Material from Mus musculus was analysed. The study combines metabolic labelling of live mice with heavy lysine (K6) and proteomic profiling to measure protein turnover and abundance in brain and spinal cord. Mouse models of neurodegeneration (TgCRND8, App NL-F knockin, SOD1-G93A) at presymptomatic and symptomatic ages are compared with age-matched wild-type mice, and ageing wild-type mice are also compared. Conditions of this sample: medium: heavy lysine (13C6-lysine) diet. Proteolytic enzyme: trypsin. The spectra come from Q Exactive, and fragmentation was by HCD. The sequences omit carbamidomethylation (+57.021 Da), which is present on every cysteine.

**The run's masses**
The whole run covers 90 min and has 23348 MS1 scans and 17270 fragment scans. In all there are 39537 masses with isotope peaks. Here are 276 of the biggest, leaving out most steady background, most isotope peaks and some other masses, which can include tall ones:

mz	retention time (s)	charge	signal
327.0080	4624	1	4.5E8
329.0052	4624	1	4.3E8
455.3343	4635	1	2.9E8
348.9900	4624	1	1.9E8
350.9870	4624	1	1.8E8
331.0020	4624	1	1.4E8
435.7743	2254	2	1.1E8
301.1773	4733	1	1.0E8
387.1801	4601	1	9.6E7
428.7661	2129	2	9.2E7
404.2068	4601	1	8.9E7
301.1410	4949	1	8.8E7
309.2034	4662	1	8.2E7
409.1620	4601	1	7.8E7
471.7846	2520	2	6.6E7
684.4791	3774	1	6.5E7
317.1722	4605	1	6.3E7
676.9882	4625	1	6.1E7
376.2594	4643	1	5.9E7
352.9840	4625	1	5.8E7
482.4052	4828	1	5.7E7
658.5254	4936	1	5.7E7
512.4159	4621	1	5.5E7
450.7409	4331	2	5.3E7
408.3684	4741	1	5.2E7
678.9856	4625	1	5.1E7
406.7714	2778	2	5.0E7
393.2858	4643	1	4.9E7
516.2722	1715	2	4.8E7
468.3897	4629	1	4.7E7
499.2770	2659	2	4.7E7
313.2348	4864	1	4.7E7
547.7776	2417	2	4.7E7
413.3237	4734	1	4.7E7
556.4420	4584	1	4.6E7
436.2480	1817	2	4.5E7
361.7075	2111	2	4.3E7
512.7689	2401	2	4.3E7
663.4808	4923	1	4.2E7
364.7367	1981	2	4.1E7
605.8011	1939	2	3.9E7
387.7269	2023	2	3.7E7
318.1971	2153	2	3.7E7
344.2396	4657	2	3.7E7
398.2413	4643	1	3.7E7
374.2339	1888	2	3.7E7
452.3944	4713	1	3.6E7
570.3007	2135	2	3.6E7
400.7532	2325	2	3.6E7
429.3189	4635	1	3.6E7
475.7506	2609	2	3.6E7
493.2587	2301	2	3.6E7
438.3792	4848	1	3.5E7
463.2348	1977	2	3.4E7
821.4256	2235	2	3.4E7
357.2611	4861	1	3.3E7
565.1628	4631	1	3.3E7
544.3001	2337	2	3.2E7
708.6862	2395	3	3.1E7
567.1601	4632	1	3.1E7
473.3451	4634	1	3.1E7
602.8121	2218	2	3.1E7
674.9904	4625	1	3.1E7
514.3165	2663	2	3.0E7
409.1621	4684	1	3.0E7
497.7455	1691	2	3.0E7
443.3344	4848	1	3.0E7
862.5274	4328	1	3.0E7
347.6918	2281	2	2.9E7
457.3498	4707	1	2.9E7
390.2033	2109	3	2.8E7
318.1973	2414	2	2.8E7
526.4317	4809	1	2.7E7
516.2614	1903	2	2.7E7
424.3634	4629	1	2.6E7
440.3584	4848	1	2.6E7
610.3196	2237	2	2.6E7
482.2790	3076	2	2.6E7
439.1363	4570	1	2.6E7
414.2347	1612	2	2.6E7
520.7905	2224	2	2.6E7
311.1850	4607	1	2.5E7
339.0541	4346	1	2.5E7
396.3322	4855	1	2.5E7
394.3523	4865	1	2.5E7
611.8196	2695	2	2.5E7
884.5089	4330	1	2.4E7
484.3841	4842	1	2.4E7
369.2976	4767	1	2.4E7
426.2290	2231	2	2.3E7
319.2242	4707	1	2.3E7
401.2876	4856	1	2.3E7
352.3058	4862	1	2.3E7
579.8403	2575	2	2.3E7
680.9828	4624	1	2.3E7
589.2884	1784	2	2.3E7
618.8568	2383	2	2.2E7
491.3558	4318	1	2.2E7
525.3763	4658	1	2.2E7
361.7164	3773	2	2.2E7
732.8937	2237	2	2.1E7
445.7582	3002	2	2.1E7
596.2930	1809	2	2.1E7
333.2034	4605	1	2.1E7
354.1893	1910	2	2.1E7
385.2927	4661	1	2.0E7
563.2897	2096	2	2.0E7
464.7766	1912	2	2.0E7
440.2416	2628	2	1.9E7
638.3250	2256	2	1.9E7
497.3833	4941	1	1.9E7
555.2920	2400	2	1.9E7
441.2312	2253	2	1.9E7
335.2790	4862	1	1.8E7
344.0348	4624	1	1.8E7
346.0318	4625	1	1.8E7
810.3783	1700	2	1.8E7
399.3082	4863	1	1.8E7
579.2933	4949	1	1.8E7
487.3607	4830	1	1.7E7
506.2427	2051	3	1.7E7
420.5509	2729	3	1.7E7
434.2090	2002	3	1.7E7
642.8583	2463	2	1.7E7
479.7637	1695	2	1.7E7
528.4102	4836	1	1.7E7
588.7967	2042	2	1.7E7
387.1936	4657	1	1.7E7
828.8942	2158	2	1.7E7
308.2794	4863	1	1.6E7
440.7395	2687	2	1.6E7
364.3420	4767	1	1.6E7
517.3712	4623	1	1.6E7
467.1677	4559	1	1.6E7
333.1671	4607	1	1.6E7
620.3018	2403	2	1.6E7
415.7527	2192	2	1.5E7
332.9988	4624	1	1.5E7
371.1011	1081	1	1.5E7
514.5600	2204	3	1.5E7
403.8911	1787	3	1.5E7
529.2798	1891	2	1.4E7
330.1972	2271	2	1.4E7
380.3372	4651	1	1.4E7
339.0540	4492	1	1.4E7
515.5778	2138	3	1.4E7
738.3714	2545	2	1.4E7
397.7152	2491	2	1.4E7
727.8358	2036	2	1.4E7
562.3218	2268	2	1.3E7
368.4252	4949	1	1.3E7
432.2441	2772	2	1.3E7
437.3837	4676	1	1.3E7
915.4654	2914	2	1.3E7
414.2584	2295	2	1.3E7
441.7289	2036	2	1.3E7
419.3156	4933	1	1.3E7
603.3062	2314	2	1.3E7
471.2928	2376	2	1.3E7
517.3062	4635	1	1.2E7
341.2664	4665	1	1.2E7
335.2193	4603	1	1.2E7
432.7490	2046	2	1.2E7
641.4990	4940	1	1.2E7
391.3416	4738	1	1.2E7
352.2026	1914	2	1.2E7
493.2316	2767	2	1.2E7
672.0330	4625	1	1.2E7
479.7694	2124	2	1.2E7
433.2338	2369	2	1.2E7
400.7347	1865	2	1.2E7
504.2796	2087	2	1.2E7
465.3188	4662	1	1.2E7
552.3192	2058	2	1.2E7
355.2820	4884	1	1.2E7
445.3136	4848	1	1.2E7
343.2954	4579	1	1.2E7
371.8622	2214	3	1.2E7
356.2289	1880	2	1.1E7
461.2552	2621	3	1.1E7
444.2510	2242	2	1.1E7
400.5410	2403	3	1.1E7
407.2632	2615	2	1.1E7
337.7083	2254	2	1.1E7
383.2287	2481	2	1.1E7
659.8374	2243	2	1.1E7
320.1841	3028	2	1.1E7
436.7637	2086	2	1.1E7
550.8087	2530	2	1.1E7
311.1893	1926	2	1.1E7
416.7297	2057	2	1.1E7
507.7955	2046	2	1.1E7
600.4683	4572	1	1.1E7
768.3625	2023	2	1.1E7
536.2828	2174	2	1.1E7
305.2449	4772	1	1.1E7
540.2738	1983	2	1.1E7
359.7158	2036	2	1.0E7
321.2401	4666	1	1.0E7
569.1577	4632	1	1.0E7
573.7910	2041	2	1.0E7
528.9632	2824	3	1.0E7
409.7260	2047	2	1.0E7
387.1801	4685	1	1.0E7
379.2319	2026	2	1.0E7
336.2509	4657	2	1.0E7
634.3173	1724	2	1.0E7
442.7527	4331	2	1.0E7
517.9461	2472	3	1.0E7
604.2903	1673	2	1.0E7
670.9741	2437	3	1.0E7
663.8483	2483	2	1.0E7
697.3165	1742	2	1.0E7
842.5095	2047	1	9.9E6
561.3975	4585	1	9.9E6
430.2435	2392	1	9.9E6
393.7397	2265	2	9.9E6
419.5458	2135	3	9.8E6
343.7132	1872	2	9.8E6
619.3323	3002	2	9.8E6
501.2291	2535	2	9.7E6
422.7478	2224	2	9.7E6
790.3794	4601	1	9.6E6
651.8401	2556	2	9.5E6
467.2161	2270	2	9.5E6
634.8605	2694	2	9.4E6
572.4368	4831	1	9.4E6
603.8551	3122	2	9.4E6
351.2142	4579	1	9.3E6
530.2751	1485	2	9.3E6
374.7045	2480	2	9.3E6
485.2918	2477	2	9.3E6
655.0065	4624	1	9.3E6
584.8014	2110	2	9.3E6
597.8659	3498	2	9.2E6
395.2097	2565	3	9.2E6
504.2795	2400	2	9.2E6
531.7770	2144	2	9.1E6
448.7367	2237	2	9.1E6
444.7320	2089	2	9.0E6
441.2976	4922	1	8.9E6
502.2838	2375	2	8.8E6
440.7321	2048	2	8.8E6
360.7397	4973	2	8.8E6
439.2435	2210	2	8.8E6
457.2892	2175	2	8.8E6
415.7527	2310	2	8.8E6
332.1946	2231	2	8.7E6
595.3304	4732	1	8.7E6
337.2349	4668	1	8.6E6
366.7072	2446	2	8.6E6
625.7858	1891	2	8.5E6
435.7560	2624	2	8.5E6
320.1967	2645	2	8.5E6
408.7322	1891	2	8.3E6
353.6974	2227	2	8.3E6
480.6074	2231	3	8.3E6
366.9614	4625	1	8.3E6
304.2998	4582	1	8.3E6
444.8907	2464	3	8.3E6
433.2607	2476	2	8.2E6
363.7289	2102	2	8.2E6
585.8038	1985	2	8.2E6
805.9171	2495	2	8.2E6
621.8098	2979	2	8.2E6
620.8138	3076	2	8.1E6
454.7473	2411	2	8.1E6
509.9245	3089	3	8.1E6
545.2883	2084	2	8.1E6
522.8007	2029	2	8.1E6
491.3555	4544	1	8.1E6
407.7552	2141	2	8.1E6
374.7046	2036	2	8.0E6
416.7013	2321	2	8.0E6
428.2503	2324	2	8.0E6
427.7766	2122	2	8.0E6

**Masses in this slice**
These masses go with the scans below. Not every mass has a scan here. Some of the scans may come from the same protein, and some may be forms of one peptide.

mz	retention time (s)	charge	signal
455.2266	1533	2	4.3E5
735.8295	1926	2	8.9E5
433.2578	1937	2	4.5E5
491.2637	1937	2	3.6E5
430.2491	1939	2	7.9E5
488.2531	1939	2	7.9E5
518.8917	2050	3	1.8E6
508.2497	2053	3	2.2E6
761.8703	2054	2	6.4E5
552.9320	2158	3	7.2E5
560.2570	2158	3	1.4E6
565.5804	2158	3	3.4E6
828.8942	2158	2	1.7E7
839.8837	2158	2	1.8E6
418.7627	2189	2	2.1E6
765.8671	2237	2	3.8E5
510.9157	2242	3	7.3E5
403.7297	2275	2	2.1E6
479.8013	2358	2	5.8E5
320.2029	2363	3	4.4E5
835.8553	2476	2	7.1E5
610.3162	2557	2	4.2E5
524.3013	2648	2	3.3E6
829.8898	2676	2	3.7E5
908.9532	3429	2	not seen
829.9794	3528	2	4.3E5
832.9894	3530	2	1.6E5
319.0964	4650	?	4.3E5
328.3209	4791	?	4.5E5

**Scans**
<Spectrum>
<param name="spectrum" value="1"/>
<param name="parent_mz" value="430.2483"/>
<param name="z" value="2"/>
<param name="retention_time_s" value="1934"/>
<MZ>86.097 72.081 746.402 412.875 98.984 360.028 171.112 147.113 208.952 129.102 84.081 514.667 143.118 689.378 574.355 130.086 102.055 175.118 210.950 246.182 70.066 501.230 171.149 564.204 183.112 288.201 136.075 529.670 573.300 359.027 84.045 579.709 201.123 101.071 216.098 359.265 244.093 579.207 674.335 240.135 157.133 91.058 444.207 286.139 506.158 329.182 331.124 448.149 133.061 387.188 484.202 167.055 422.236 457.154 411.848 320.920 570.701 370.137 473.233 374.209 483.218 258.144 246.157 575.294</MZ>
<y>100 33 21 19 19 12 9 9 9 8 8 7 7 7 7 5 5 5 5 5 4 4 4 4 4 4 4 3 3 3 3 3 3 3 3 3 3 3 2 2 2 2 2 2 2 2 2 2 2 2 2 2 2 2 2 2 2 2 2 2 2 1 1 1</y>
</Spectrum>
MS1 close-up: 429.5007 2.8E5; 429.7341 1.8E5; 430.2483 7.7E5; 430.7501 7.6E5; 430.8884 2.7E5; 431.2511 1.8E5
Likeliest peptide: LGDSQLVK [secure, 99%]
Source protein: DNA damage-binding protein 1 (Ddb1, Q3U1J4)
Peak labels: 147.113 [y1], 246.182 [y2], 359.265 [y3], 574.355 [y5], 689.378 [y6], 746.402 [y7], 171.112 [b2], 286.139 [b3], 501.230 [b5], 129.102 [y1-H2O], 130.086 [y1-NH3], 483.218 [b5-H2O], 484.202 [b5-NH3], 143.118 [a2], 258.144 [a3], 473.233 [a5], 216.098 [int SQ], 329.182 [int SQL], 331.124 [int DSQ], 444.207 [int DSQL], 72.081 [immonium V], 84.045 [immonium Q-NH3], 84.081 [immonium K-NH3], 86.097 [immonium L/I], 101.071 [immonium Q]

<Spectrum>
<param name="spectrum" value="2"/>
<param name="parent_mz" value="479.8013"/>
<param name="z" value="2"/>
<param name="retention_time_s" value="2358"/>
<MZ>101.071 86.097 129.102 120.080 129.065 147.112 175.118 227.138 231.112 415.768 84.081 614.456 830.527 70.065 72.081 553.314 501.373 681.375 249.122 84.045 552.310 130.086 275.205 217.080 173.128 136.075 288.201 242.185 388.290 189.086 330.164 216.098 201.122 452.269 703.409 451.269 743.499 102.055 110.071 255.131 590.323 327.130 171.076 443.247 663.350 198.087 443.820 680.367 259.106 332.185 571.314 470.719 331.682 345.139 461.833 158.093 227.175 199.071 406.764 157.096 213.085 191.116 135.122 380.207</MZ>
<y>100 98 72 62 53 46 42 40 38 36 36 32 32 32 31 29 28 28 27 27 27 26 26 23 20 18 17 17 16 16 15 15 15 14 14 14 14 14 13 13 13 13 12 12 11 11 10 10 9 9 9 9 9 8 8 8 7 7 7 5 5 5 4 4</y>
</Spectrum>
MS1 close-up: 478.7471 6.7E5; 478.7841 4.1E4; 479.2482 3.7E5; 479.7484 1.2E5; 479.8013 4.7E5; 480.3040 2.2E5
Likeliest peptide: GASEIILKK [uncertain, 50%]; alternatively GASEILLKK [uncertain, 50%]
Source protein: Plasma membrane calcium-transporting ATPase 1 (Atp2b1, G5E829)
Peak labels (first sequence): 147.112 [y1], 275.205 [y2], 388.290 [y3], 501.373 [y4], 614.456 [y5], 743.499 [y6], 830.527 [y7], 415.768 [y7²⁺], 129.065 [b2], 216.098 [b3], 345.139 [b4], 129.102 [y1-H2O], 130.086 [y1-NH3], 406.764 [y7-H2O²⁺], 198.087 [b3-H2O], 327.130 [b4-H2O], 101.071 [a2], 330.164 [int SEI], 443.247 [int SEII], 84.045 [immonium E-H2O], 84.081 [immonium K-NH3], 86.097 [immonium L/I], 102.055 [immonium E]

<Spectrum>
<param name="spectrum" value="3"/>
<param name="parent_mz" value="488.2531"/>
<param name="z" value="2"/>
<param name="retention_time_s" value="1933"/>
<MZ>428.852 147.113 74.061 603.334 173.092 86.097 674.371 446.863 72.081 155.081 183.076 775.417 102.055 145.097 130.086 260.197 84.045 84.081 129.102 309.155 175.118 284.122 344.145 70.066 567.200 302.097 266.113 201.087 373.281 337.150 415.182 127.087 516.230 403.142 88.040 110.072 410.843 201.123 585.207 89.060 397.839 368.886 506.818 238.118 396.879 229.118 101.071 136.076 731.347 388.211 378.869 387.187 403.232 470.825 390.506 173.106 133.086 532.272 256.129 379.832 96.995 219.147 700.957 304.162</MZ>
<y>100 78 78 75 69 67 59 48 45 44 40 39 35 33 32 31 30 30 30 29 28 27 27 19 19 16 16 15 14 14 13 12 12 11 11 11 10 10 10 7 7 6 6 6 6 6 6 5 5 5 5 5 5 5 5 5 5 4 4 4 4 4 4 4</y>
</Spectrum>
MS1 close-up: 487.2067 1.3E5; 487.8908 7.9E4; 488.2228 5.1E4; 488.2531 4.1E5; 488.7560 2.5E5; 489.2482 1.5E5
Likeliest peptide: EATADDLIK [secure, 99%]
Source protein: DNA damage-binding protein 1 (Ddb1, Q3U1J4)
Peak labels: 147.113 [y1], 260.197 [y2], 373.281 [y3], 603.334 [y5], 674.371 [y6], 775.417 [y7], 388.211 [y7²⁺], 201.087 [b2], 129.102 [y1-H2O], 130.086 [y1-NH3], 183.076 [b2-H2O], 284.122 [b3-H2O], 102.055 [a1], 173.092 [a2], 201.123 [int DL-CO], 229.118 [int DL], 302.097 [int ADD], 344.145 [int DDL], 415.182 [int ADDL], 74.061 [immonium T], 84.045 [immonium E-H2O], 84.081 [immonium K-NH3], 86.097 [immonium L/I], 88.040 [immonium D]

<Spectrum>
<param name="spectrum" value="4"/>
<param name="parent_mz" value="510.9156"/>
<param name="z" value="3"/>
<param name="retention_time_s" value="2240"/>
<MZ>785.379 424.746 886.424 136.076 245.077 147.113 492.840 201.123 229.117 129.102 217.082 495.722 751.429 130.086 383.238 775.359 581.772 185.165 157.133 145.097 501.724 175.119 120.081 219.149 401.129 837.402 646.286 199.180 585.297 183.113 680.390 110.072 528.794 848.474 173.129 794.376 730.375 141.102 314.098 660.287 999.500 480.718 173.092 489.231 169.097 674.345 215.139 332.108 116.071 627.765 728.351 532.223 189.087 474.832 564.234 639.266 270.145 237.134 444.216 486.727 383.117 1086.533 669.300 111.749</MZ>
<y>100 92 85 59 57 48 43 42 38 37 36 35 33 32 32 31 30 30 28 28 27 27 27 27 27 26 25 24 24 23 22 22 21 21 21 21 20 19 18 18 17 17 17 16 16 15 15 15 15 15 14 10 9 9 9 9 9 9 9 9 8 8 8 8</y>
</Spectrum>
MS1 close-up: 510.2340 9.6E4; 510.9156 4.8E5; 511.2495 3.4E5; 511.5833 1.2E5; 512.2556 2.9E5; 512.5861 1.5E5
Likeliest peptide: IDESSLTGE(me)SDHVK [probable, 90%]
Source protein: Plasma membrane calcium-transporting ATPase 1 (Atp2b1, G5E829) (or a close relative)
Peak labels: 147.113 [y1], 383.238 [y3], 585.297 [y5], 728.351 [y6], 785.379 [y7], 886.424 [y8], 999.500 [y9], 1086.533 [y10], 229.117 [b2], 532.223 [b5], 129.102 [y1-H2O], 130.086 [y1-NH3], 201.123 [a2], 314.098 [int DES-H2O], 332.108 [int DES], 110.072 [immonium H]

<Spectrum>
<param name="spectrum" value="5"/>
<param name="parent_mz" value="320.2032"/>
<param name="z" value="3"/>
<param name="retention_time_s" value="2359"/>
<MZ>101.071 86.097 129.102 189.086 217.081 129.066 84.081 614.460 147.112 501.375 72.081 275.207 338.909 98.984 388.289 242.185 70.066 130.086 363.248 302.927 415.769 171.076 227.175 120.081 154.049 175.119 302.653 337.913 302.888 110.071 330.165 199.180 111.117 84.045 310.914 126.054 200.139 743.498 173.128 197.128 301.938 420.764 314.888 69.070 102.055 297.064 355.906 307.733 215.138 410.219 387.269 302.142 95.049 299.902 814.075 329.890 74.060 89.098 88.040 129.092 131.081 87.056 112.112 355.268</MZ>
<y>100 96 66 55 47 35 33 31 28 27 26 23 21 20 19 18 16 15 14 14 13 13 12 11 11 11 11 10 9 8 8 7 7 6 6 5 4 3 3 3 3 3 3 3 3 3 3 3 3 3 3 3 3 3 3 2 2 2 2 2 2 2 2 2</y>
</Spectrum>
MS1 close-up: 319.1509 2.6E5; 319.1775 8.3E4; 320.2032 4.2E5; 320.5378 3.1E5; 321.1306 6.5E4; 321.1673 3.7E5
Likeliest peptide: GASEIILKK [uncertain, 50%]; alternatively GASEILLKK [uncertain, 50%]
Source protein: Plasma membrane calcium-transporting ATPase 1 (Atp2b1, G5E829)
Peak labels (first sequence): 147.112 [y1], 74.060 [y1²⁺], 275.207 [y2], 388.289 [y3], 501.375 [y4], 614.460 [y5], 307.733 [y5²⁺], 743.498 [y6], 415.769 [y7²⁺], 129.066 [b2], 129.102 [y1-H2O], 130.086 [y1-NH3], 363.248 [y6-H2O²⁺], 101.071 [a2], 189.086 [int SE-CO], 199.180 [int II-CO], 217.081 [int SE], 227.175 [int II], 242.185 [int LK], 330.165 [int SEI], 355.268 [int ILK], 84.045 [immonium E-H2O], 84.081 [immonium K-NH3], 86.097 [immonium L/I], 102.055 [immonium E]

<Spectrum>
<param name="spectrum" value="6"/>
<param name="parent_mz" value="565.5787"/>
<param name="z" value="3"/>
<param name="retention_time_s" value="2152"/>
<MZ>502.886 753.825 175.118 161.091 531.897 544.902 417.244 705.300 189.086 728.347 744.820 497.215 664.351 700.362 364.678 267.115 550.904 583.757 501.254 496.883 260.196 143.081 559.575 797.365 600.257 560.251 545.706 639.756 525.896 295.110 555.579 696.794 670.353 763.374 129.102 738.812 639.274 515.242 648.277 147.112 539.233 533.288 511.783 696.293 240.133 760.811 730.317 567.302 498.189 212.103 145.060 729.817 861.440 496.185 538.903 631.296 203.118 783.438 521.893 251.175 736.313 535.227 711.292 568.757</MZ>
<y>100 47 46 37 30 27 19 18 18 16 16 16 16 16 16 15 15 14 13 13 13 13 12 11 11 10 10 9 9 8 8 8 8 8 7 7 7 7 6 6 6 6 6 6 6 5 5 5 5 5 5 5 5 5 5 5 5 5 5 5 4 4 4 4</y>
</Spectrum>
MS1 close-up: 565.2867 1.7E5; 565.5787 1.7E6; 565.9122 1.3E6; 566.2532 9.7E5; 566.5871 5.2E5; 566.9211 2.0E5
Likeliest peptide: TSPNEGLSGNPADLER and a calcium ion in place of two protons (+37.947 Da), position not fixed by the fragments [uncertain, 40%]; alternatively none of these [uncertain, 60%]
Source protein: Plasma membrane calcium-transporting ATPase 1 (Atp2b1, G5E829), if the peptide is right
Peak labels: 175.118 [y1], 417.244 [y3], 700.362 [y6], 648.277 [y12²⁺], 705.300 [y13²⁺], 753.825 [y14²⁺], 502.886 [y14³⁺], 531.897 [y15³⁺], 189.086 [b2], 515.242 [y4-NH3], 639.274 [y12-H2O²⁺], 696.293 [y13-H2O²⁺], 744.820 [y14-H2O²⁺], 161.091 [a2], 559.575 [prec-H2O³⁺], 696.794 [y13-H2O²⁺ isotope]

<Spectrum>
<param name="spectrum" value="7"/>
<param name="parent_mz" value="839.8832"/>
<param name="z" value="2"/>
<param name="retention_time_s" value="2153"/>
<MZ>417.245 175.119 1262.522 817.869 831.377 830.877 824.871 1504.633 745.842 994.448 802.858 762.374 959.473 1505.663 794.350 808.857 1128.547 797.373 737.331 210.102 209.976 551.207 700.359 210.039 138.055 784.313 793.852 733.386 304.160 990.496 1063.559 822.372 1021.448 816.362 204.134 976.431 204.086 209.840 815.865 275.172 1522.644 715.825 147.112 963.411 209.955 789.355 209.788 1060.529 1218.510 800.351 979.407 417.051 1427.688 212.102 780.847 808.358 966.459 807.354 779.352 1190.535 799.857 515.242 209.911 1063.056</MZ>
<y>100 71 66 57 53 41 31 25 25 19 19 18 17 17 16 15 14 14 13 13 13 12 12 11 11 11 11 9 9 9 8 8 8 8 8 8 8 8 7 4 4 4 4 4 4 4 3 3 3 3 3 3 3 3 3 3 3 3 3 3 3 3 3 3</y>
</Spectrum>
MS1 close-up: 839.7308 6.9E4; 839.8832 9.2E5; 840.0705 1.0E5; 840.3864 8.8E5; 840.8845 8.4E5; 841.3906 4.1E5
Likeliest peptide: TSPNEGLSGNPADLER, carrying a sodium ion in place of a proton (+21.982 Da) at an undetermined site [probable, 90%]
Source protein: Plasma membrane calcium-transporting ATPase 1 (Atp2b1, G5E829)
Peak labels: 175.119 [y1], 304.160 [y2], 417.245 [y3], 700.359 [y6], 1128.547 [y11], 745.842 [y14²⁺], 789.355 [y15²⁺], 551.207 [b5], 979.407 [b10], 1262.522 [b13], 1504.633 [b15], 515.242 [y4-NH3], 797.373 [y7-NH3], 737.331 [y14-NH3²⁺], 780.847 [y15-NH3²⁺], 830.877 [prec-H2O²⁺], 831.377 [prec-NH3²⁺], 212.102 [int PN]

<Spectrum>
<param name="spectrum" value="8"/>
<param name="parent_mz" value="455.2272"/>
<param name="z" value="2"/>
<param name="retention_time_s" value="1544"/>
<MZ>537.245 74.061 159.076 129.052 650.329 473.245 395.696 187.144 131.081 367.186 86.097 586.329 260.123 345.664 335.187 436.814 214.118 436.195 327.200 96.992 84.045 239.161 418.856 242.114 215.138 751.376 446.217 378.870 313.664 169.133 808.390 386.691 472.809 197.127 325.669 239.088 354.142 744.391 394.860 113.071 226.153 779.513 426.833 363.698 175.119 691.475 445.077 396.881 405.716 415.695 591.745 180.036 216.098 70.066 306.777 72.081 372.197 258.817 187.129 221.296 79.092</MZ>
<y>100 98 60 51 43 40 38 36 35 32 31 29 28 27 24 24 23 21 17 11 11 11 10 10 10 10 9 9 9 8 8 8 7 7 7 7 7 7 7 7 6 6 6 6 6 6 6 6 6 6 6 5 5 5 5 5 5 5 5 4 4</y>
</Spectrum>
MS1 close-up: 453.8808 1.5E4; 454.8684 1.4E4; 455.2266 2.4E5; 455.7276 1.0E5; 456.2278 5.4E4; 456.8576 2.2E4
Likeliest peptide: TGTLTM(ox)NR [secure, 99%]
Source protein: Plasma membrane calcium-transporting ATPase 1 (Atp2b1, G5E829) (or a close relative)
Peak labels: 175.119 [y1], 436.195 [y3], 537.245 [y4], 650.329 [y5], 325.669 [y5²⁺], 751.376 [y6], 808.390 [y7], 159.076 [b2], 260.123 [b3], 372.197 [y3-CH4SO], 473.245 [y4-CH4SO], 586.329 [y5-CH4SO], 367.186 [y6-H2O²⁺], 395.696 [y7-H2O²⁺], 242.114 [b3-H2O], 74.061 [a1], 131.081 [a2], 446.217 [prec-H2O²⁺], 187.144 [int TL-CO], 197.127 [int TL-H2O], 215.138 [int TL], 86.097 [immonium L/I]

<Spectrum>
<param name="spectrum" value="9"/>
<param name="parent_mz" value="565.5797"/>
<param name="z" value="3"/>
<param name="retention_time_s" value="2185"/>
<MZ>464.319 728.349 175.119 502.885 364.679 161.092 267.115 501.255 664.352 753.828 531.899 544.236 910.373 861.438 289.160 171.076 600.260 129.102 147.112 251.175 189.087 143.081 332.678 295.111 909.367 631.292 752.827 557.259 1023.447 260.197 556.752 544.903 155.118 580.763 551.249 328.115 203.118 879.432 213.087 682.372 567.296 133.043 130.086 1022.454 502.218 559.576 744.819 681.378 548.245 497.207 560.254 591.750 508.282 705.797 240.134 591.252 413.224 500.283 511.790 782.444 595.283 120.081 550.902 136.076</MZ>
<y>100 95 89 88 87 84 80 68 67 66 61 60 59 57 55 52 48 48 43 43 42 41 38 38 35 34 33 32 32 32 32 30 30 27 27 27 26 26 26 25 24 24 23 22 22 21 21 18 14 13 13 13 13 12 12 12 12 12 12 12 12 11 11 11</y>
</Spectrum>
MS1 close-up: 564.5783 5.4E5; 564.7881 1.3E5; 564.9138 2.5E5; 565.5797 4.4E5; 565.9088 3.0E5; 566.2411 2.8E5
Likeliest peptide: TSPNEGLSGNPADLER with a calcium ion in place of two protons (+37.947 Da); the site is not settled [outside chance, 30%]; alternatively none of these [favoured, 70%]
Source protein: Plasma membrane calcium-transporting ATPase 1 (Atp2b1, G5E829), if the peptide is right
Peak labels: 175.119 [y1], 909.367 [y8], 753.828 [y14²⁺], 502.885 [y14³⁺], 531.899 [y15³⁺], 189.087 [b2], 744.819 [y14-H2O²⁺], 171.076 [b2-H2O], 161.092 [a2], 559.576 [prec-H2O³⁺]

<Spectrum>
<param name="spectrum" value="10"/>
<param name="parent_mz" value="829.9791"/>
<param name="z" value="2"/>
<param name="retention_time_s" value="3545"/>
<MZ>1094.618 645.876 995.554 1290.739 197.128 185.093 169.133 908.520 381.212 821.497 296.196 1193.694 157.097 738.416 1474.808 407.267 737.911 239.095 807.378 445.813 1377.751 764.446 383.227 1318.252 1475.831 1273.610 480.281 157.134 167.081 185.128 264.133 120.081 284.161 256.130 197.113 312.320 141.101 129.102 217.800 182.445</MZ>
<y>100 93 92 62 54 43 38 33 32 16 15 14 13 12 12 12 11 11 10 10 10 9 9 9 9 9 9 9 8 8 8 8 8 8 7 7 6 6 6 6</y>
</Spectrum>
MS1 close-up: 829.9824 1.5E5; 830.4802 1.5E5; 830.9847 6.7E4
Likeliest peptide: IAPSPVVSSGPFLFIK [secure, 99%]
Source protein: Neuropilin-1 (Nrp1, P97333)
Peak labels: 407.267 [y3], 821.497 [y7], 908.520 [y8], 995.554 [y9], 1094.618 [y10], 1193.694 [y11], 1290.739 [y12], 645.876 [y12²⁺], 1377.751 [y13], 1474.808 [y14], 737.911 [y14²⁺], 185.128 [b2], 129.102 [y1-H2O], 764.446 [y15-H2O²⁺], 157.134 [a2], 157.097 [int PS-CO], 167.081 [int PS-H2O], 169.133 [int PV-CO], 185.093 [int PS], 197.128 [int PV], 256.130 [int APS], 284.161 [int SPV], 296.196 [int PVV], 381.212 [int PSPV], 383.227 [int SPVV], 480.281 [int PSPVV], 120.081 [immonium F], 738.416 [y14²⁺ isotope]

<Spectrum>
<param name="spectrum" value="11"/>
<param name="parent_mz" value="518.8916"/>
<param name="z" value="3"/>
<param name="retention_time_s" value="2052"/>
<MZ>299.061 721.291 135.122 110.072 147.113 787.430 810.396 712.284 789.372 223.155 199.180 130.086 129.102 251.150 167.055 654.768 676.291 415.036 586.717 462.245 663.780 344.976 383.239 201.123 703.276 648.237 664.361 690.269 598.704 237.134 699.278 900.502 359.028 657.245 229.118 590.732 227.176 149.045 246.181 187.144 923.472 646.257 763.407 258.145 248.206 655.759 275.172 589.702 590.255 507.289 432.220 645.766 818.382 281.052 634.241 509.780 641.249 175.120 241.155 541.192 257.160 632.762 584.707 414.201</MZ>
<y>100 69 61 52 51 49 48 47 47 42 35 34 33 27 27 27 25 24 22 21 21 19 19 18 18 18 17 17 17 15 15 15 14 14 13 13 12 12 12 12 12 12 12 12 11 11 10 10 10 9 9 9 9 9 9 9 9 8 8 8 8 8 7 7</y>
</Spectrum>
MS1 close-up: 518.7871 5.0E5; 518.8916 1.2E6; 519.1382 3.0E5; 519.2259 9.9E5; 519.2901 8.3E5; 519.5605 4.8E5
Likeliest peptide: IDESSLTGESDHVK with a potassium ion in place of a proton (+37.956 Da) (unlocalised) [uncertain, 40%]; alternatively none of these [uncertain, 60%]
Source protein: Plasma membrane calcium-transporting ATPase 1 (Atp2b1, G5E829) (or a close relative), if the peptide is right
Peak labels: 147.113 [y1], 246.181 [y2], 383.239 [y3], 663.780 [y12²⁺], 721.291 [y13²⁺], 229.118 [b2], 129.102 [y1-H2O], 130.086 [y1-NH3], 590.255 [y11-H2O²⁺], 654.768 [y12-H2O²⁺], 712.284 [y13-H2O²⁺], 201.123 [a2], 110.072 [immonium H]

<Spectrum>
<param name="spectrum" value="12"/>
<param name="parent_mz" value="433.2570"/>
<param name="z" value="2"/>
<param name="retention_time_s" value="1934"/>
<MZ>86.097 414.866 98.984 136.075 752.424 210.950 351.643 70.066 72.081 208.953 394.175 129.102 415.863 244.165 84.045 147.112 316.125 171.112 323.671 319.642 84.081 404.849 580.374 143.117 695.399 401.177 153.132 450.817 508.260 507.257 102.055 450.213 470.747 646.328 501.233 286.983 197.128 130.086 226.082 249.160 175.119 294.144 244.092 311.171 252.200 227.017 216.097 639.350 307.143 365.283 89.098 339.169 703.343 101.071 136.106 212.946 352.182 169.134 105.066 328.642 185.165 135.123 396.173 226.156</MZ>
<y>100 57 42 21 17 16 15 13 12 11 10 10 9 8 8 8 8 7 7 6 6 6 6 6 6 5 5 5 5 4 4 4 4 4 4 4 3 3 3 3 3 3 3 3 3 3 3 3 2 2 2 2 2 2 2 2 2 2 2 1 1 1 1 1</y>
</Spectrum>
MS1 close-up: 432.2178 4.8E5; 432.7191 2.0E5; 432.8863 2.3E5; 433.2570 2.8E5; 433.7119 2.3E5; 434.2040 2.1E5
Against scan 1, this peptide measures about 6.02 Da heavier. Shared peaks include scan 1's b2 and b5. Moved by the same mass: scan 1's y1 to 153.132, y2 to 252.200, y3 to 365.283, y5 to 580.374, y6 to 695.399.
Likeliest peptide: LGDSQLVK(+6) [probable, 85%]; alternatively none of these [outside chance, 15%]
Source protein: DNA damage-binding protein 1 (Ddb1, Q3U1J4)
Peak labels: 153.132 [y1], 252.200 [y2], 365.283 [y3], 580.374 [y5], 695.399 [y6], 752.424 [y7], 171.112 [b2], 501.233 [b5], 135.123 [y1-H2O], 136.106 [y1-NH3], 143.117 [a2], 72.081 [immonium V], 84.045 [immonium Q-NH3], 86.097 [immonium L/I], 101.071 [immonium Q]

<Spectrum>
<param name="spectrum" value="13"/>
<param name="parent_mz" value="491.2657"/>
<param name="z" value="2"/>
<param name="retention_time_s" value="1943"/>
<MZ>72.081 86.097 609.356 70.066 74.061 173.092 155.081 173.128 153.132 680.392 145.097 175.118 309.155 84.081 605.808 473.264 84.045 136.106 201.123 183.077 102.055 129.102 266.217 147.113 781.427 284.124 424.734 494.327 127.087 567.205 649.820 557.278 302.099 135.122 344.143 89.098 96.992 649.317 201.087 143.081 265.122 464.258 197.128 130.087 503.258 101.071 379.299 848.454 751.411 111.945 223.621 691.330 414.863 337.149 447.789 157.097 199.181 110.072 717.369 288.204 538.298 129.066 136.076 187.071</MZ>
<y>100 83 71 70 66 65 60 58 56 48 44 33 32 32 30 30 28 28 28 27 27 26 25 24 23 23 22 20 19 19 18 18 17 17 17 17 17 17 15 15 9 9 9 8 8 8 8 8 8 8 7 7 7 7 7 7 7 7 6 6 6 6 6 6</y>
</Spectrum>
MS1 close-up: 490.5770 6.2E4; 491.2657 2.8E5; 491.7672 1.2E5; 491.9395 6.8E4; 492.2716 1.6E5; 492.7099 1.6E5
Relative to scan 3, this peptide measures about 6.03 Da heavier. Shared peaks include scan 3's b2. Moved by the same mass: scan 3's y1 to 153.132, y2 to 266.217, y3 to 379.299, y5 to 609.356, y6 to 680.392.
Likeliest peptide: EATADDLIK(+6) [secure, 99%]
Source protein: DNA damage-binding protein 1 (Ddb1, Q3U1J4)
Peak labels: 153.132 [y1], 266.217 [y2], 379.299 [y3], 494.327 [y4], 609.356 [y5], 680.392 [y6], 781.427 [y7], 201.087 [b2], 135.122 [y1-H2O], 136.106 [y1-NH3], 183.077 [b2-H2O], 284.124 [b3-H2O], 102.055 [a1], 173.092 [a2], 302.099 [int ADD], 344.143 [int DDL], 74.061 [immonium T], 84.045 [immonium E-H2O], 86.097 [immonium L/I]

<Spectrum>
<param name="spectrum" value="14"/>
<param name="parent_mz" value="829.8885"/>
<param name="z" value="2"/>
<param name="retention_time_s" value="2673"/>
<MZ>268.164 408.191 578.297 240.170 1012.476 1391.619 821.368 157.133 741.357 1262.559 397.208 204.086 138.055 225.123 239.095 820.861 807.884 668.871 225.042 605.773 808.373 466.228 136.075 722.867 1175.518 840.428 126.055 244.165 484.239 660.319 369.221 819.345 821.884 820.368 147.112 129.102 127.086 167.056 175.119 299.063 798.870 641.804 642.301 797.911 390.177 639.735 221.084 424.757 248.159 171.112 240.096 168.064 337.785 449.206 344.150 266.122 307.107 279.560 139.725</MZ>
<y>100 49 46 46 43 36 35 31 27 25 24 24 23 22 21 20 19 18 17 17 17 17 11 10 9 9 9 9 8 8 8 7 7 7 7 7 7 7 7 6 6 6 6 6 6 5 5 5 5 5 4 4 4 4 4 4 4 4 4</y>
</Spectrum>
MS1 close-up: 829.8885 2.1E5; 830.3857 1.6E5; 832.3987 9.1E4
Likeliest peptide: (+26)-IQESYGDVYGICTK [probable, 85%]; alternatively none of these [outside chance, 15%]
Source protein: Plasma membrane calcium-transporting ATPase 1 (Atp2b1, G5E829)
Peak labels: 147.112 [y1], 248.159 [y2], 408.191 [y3], 578.297 [y5], 741.357 [y6], 840.428 [y7], 1012.476 [y9], 1262.559 [y11], 1391.619 [y12], 268.164 [b2], 397.208 [b3], 484.239 [b4], 819.345 [b7], 129.102 [y1-H2O], 390.177 [y3-H2O], 466.228 [b4-H2O], 240.170 [a2], 821.368 [prec-NH3²⁺], 171.112 [int GI], 136.075 [immonium Y]

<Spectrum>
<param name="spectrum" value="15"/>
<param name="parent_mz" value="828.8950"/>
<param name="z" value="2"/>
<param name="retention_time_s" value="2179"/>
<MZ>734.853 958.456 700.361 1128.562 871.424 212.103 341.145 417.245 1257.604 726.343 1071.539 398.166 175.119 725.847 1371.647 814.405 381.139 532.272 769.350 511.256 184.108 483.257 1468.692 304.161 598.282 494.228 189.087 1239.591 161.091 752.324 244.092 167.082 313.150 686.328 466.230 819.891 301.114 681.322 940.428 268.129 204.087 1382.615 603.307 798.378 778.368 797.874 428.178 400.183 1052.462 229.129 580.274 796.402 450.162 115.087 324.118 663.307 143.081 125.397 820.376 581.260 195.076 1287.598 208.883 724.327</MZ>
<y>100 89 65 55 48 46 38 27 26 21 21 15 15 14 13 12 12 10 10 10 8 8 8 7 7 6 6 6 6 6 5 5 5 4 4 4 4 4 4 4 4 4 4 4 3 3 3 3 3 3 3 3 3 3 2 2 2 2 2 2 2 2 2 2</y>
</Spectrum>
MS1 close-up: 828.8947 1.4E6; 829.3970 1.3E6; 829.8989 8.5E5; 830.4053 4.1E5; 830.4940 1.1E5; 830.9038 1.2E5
Against scan 7, the neutral mass is about 21.98 Da lighter. The peaks in common include scan 7's y1, y2, y3, y6 and y11. Moved by the same mass, divided by the ion's charge: that scan's y14²⁺ to 734.853, y15²⁺ to 778.368.
Likeliest peptide: TSPNEGLSGNPADLER [secure, 99%]
Source protein: Plasma membrane calcium-transporting ATPase 1 (Atp2b1, G5E829)
Peak labels: 175.119 [y1], 304.161 [y2], 417.245 [y3], 532.272 [y4], 603.307 [y5], 700.361 [y6], 814.405 [y7], 871.424 [y8], 958.456 [y9], 1071.539 [y10], 1128.562 [y11], 1257.604 [y12], 1371.647 [y13], 686.328 [y13²⁺], 1468.692 [y14], 734.853 [y14²⁺], 778.368 [y15²⁺], 189.087 [b2], 400.183 [b4], 1239.591 [y12-H2O], 725.847 [y14-H2O²⁺], 726.343 [y14-NH3²⁺], 268.129 [b3-H2O], 681.322 [b7-H2O], 161.091 [a2], 819.891 [prec-H2O²⁺], 820.376 [prec-NH3²⁺], 184.108 [int PN-CO], 212.103 [int PN], 244.092 [int NE], 301.114 [int NEG], 341.145 [int PNE], 398.166 [int PNEG], 428.178 [int SPNE], 598.282 [int PNEGLS]

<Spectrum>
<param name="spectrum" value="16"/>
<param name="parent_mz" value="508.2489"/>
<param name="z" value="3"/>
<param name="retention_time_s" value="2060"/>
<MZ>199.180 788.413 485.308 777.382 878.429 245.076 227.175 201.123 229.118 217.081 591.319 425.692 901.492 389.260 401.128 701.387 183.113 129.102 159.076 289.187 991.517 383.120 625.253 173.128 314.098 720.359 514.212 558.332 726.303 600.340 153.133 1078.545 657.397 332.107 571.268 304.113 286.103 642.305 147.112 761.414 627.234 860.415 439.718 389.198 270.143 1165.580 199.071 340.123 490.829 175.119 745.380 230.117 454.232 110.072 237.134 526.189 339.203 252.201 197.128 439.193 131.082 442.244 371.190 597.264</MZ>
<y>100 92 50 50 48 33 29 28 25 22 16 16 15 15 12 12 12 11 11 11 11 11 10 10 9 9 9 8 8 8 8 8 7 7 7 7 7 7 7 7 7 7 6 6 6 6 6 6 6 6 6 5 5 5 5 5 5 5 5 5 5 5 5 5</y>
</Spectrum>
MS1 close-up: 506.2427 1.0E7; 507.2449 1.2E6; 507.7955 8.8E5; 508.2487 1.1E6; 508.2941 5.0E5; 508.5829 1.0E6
Against scan 4, the neutral mass is about 8.00 Da lighter. Recurring here: that scan's b2. Shifted by that mass: that scan's y6 to 720.359, y7 to 777.382, y8 to 878.429, y9 to 991.517, y10 to 1078.545.
Likeliest peptide: IDESSLTGESDHVK(+6) [secure, 99%]
Source protein: Plasma membrane calcium-transporting ATPase 1 (Atp2b1, G5E829) (or a close relative)
Peak labels: 153.133 [y1], 252.201 [y2], 389.260 [y3], 591.319 [y5], 720.359 [y6], 777.382 [y7], 389.198 [y7²⁺], 878.429 [y8], 439.718 [y8²⁺], 991.517 [y9], 1078.545 [y10], 1165.580 [y11], 229.118 [b2], 860.415 [y8-H2O], 514.212 [b5-H2O], 201.123 [a2], 286.103 [int ESS-H2O], 304.113 [int ESS], 314.098 [int DES-H2O], 332.107 [int DES], 340.123 [int SDH], 439.193 [int SDHV], 110.072 [immonium H]

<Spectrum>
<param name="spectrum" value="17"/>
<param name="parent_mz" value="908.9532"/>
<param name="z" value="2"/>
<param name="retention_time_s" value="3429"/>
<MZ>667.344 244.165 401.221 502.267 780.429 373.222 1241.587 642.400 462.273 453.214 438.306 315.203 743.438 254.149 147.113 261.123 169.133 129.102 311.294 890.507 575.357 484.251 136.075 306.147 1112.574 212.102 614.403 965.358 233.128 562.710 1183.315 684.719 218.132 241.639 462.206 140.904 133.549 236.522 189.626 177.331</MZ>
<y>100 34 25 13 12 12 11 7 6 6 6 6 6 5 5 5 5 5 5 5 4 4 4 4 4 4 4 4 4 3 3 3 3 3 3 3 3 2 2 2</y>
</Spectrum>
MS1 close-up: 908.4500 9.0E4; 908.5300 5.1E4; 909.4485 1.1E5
Likeliest peptide: YPNSLECTYIIFAPK selected as M+1 [secure, 98%]
Source protein: Neuropilin-1 (Nrp1, P97333)
Peak labels: 147.113 [y1], 244.165 [y2], 315.203 [y3], 462.273 [y4], 575.357 [y5], 1112.574 [y9], 261.123 [b2], 462.206 [b4], 129.102 [y1-H2O], 233.128 [a2], 136.075 [immonium Y]

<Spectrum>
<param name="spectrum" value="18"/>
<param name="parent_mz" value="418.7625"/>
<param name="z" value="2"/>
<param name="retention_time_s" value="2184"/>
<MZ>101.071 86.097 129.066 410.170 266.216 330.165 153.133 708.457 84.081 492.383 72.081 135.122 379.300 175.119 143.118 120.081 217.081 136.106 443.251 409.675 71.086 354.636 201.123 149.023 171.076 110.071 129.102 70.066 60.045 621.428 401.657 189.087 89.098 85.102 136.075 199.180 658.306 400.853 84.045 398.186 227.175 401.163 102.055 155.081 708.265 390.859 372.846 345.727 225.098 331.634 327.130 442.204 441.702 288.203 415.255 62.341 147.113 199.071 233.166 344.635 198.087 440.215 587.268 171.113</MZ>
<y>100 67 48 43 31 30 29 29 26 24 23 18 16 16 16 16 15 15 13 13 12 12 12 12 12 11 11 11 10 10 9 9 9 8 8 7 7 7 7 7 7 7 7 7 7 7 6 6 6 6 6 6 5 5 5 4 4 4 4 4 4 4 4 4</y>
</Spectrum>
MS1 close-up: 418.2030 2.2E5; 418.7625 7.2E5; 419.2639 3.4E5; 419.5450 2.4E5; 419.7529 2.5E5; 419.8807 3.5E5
Likeliest peptide: GASEIILK(+6) [uncertain, 50%]; alternatively GASEILLK(+6) [uncertain, 50%]
Source protein: Plasma membrane calcium-transporting ATPase 1 (Atp2b1, G5E829)
Peak labels (first sequence): 153.133 [y1], 266.216 [y2], 379.300 [y3], 492.383 [y4], 621.428 [y5], 708.457 [y6], 129.066 [b2], 135.122 [y1-H2O], 136.106 [y1-NH3], 345.727 [y6-H2O²⁺], 198.087 [b3-H2O], 327.130 [b4-H2O], 440.215 [b5-H2O], 101.071 [a2], 189.087 [int SE-CO], 199.071 [int SE-H2O], 199.180 [int II-CO], 217.081 [int SE], 227.175 [int II], 330.165 [int SEI], 443.251 [int SEII], 60.045 [immonium S], 84.045 [immonium E-H2O], 86.097 [immonium L/I], 102.055 [immonium E]

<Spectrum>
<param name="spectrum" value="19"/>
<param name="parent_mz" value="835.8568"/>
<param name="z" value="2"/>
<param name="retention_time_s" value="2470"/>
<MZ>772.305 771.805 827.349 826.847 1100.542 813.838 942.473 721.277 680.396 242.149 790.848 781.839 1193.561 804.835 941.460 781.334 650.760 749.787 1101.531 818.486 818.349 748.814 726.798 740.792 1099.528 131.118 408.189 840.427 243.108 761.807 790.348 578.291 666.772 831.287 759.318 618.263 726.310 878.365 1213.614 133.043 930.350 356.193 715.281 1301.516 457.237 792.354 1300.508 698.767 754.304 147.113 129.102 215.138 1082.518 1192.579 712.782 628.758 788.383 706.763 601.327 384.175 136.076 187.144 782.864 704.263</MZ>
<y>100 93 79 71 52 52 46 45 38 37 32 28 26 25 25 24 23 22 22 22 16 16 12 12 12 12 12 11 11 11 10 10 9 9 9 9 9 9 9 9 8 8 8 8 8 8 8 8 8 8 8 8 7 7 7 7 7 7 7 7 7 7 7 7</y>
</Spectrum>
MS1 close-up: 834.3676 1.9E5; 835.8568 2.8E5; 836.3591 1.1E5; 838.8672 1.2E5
Likeliest peptide: IQESYGDVYGICTK + a calcium ion in place of two protons (+37.947 Da) (site open) [uncertain, 45%]; alternatively none of these [uncertain, 55%]
Source protein: Plasma membrane calcium-transporting ATPase 1 (Atp2b1, G5E829), if the peptide is right
Peak labels: 147.113 [y1], 408.189 [y3], 578.291 [y5], 840.427 [y7], 1300.508 [y11], 650.760 [y11²⁺], 715.281 [y12²⁺], 242.149 [b2], 831.287 [b7], 930.350 [b8], 129.102 [y1-H2O], 706.763 [y12-NH3²⁺], 826.847 [prec-H2O²⁺], 827.349 [prec-NH3²⁺], 133.043 [immonium C(cam)], 136.076 [immonium Y], 1301.516 [y11 isotope]

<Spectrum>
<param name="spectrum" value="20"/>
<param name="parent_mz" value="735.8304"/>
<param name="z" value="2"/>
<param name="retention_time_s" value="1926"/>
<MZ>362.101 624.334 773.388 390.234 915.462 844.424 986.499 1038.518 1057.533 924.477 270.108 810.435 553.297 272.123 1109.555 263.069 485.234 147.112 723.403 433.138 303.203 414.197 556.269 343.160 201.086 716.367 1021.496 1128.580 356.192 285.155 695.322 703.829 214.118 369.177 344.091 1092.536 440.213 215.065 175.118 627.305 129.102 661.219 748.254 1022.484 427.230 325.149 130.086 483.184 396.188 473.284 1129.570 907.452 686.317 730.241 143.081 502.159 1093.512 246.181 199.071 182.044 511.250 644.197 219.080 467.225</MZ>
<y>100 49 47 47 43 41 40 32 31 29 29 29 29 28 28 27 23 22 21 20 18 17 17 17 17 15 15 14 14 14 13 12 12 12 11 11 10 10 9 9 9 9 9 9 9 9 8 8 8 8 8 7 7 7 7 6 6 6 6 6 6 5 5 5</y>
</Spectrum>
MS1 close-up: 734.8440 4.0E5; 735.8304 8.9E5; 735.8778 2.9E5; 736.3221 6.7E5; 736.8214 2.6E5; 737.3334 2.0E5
Likeliest peptide: (ac)-GDM(ox)ANNSVAYSGVK [secure, 99%]
Source protein: Plasma membrane calcium-transporting ATPase 1 (Atp2b1, G5E829)
Peak labels: 147.112 [y1], 246.181 [y2], 303.203 [y3], 390.234 [y4], 553.297 [y5], 624.334 [y6], 723.403 [y7], 810.435 [y8], 924.477 [y9], 1038.518 [y10], 1109.555 [y11], 686.317 [y13²⁺], 215.065 [b2], 362.101 [b3], 433.138 [b4], 661.219 [b6], 748.254 [b7], 129.102 [y1-H2O], 130.086 [y1-NH3], 907.452 [y9-NH3], 1021.496 [y10-NH3], 511.250 [y10-NH3²⁺], 1092.536 [y11-NH3], 344.091 [b3-H2O], 483.184 [b5-CH4SO], 644.197 [b6-NH3], 730.241 [b7-H2O], 703.829 [prec-CH4SO²⁺], 219.080 [int M(ox)A], 263.069 [int DM(ox)]

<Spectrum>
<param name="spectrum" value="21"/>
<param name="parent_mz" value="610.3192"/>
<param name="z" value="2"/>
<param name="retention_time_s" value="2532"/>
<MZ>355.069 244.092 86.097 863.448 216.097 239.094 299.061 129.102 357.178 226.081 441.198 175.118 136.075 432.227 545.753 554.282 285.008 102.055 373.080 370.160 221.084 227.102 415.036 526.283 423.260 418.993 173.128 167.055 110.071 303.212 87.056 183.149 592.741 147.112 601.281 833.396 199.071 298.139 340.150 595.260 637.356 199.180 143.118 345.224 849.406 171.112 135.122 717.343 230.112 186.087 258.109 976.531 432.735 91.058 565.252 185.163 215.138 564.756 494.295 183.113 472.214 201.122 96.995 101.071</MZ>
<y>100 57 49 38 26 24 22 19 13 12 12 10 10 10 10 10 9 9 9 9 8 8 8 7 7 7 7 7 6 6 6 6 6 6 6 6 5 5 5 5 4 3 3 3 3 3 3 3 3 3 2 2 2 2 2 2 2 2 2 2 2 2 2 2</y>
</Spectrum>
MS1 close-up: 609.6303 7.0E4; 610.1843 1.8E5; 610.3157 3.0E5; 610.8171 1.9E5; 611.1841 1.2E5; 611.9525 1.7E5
Likeliest peptide: NEIPEE(me)ALYK [probable, 85%]; alternatively none of these [outside chance, 15%]
Source protein: Plasma membrane calcium-transporting ATPase 1 (Atp2b1, G5E829)
Peak labels: 147.112 [y1], 423.260 [y3], 494.295 [y4], 637.356 [y5], 863.448 [y7], 432.227 [y7²⁺], 976.531 [y8], 244.092 [b2], 357.178 [b3], 129.102 [y1-H2O], 226.081 [b2-H2O], 340.150 [b3-NH3], 87.056 [a1], 216.097 [a2], 370.160 [int PEE(me)], 441.198 [int PEE(me)A], 554.282 [int PEE(me)AL], 717.343 [int PEE(me)ALY], 86.097 [immonium L/I], 102.055 [immonium E], 136.075 [immonium Y]

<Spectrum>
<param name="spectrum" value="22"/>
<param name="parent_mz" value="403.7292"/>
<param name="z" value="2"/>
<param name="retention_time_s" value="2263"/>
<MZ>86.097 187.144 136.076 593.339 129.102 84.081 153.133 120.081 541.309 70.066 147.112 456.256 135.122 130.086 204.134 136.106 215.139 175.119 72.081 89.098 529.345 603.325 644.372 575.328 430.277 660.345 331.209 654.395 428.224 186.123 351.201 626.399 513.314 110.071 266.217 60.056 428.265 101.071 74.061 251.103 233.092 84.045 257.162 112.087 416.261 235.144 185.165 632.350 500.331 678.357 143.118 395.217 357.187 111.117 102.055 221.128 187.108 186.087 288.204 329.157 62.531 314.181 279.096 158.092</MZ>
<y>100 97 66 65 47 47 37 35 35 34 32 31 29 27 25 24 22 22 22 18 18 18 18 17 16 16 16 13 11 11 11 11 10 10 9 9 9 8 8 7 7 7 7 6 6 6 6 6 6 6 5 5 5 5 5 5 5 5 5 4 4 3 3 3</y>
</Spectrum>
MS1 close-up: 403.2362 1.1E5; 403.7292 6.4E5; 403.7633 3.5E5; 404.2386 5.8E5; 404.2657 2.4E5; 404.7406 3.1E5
Likeliest peptide: REAVFGK [probable, 95%]
Source protein: Plasma membrane calcium-transporting ATPase 1 (Atp2b1, G5E829)
Peak labels: 147.112 [y1], 204.134 [y2], 351.201 [y3], 357.187 [b3], 456.256 [b4], 603.325 [b5], 660.345 [b6], 129.102 [y1-H2O], 130.086 [y1-NH3], 186.123 [y2-H2O], 187.108 [y2-NH3], 575.328 [a5], 632.350 [a6], 395.217 [prec-NH3²⁺], 72.081 [immonium V], 84.045 [immonium E-H2O], 84.081 [immonium K-NH3], 102.055 [immonium E], 112.087 [immonium R-NH3], 120.081 [immonium F]

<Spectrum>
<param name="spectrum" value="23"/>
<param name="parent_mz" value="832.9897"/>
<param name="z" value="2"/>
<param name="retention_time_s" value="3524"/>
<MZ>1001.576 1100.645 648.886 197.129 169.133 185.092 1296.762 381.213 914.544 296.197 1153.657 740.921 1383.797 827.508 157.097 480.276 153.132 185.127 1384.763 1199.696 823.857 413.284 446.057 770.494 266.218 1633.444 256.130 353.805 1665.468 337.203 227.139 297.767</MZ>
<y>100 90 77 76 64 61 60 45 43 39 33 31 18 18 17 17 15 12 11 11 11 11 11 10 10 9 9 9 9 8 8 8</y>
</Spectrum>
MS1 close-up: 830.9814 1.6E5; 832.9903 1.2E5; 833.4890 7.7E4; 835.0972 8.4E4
Compared with scan 10, the neutral mass is about 6.02 Da heavier. The peaks in common include scan 10's b2. Shifted by that mass: scan 10's y3 to 413.284, y7 to 827.508, y8 to 914.544, y9 to 1001.576, y10 to 1100.645.
Likeliest peptide: IAPSPVVSSGPFLFIK(+6) [secure, 99%]
Source protein: Neuropilin-1 (Nrp1, P97333)
Peak labels: 153.132 [y1], 266.218 [y2], 413.284 [y3], 770.494 [y6], 827.508 [y7], 914.544 [y8], 1001.576 [y9], 1100.645 [y10], 1199.696 [y11], 1296.762 [y12], 648.886 [y12²⁺], 1383.797 [y13], 740.921 [y14²⁺], 185.127 [b2], 157.097 [int PS-CO], 169.133 [int PV-CO], 185.092 [int PS], 197.129 [int PV], 256.130 [int APS], 296.197 [int PVV], 381.213 [int PSPV]

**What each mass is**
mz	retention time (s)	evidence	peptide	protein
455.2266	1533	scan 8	TGTLTM(ox)NR	Atp2b1 (or a close relative)
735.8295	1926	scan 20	(ac)-GDM(ox)ANNSVAYSGVK	Atp2b1
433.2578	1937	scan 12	LGDSQLVK(+6)	Ddb1
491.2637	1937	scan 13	EATADDLIK(+6)	Ddb1
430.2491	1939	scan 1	LGDSQLVK	Ddb1
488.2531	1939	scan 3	EATADDLIK	Ddb1
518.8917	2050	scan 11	IDESSLTGESDHVK plus a potassium ion in place of a proton (+37.956 Da), site not determined (only a guess)	Atp2b1 (or a close relative), if the peptide is right
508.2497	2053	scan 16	IDESSLTGESDHVK(+6)	Atp2b1 (or a close relative)
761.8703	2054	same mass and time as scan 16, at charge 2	IDESSLTGESDHVK(+6)	Atp2b1 (or a close relative)
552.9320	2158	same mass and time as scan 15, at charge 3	TSPNEGLSGNPADLER	Atp2b1
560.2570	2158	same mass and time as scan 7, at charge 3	TSPNEGLSGNPADLER plus a sodium ion in place of a proton (+21.982 Da), site not determined	Atp2b1
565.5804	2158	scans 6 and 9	TSPNEGLSGNPADLER with a calcium ion in place of two protons (+37.947 Da); the site is not settled (only a guess)	Atp2b1, if the peptide is right
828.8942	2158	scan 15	TSPNEGLSGNPADLER	Atp2b1
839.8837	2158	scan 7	TSPNEGLSGNPADLER + a sodium ion in place of a proton (+21.982 Da) (site open)	Atp2b1
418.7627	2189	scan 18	GASEIILK(+6) (I or L uncertain)	Atp2b1
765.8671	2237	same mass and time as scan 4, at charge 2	IDESSLTGE(me)SDHVK	Atp2b1 (or a close relative)
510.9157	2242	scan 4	IDESSLTGE(me)SDHVK	Atp2b1 (or a close relative)
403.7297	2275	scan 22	REAVFGK	Atp2b1
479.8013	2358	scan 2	GASEIILKK (I or L uncertain)	Atp2b1
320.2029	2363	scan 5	GASEIILKK (I or L uncertain)	Atp2b1
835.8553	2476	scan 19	IQESYGDVYGICTK + a calcium ion in place of two protons (+37.947 Da) (site open) (only a guess)	Atp2b1, if the peptide is right
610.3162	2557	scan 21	NEIPEE(me)ALYK	Atp2b1
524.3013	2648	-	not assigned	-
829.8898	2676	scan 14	(+26)-IQESYGDVYGICTK	Atp2b1
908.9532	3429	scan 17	YPNSLECTYIIFAPK selected as M+1	Nrp1
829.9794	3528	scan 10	IAPSPVVSSGPFLFIK	Nrp1
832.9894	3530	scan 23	IAPSPVVSSGPFLFIK(+6)	Nrp1
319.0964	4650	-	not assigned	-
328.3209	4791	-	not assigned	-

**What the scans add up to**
- Scans 1, 3, 12 and 13: 2 peptides of DNA damage-binding protein 1 (Ddb1, Q3U1J4). These scans cover residues 328-335 and 1123-1131 of its 1140 residues.
- Scans 2, 4, 5, 7, 8, 14, 15, 16, 18, 20, 21 and 22: 9 peptides of Plasma membrane calcium-transporting ATPase 1 (Atp2b1, G5E829). These scans cover residues 2-15, 49-62, 65-87, 238-251, 477-484, 565-574 and 602-610 of its 1220 residues. 2 of the peptides could also come from a close relative. Scans 6, 9, 11 and 19 may belong here too.
- Scans 10, 17 and 23: 2 peptides of Neuropilin-1 (Nrp1, P97333). These scans cover residues 107-122 and 167-181 of its 923 residues.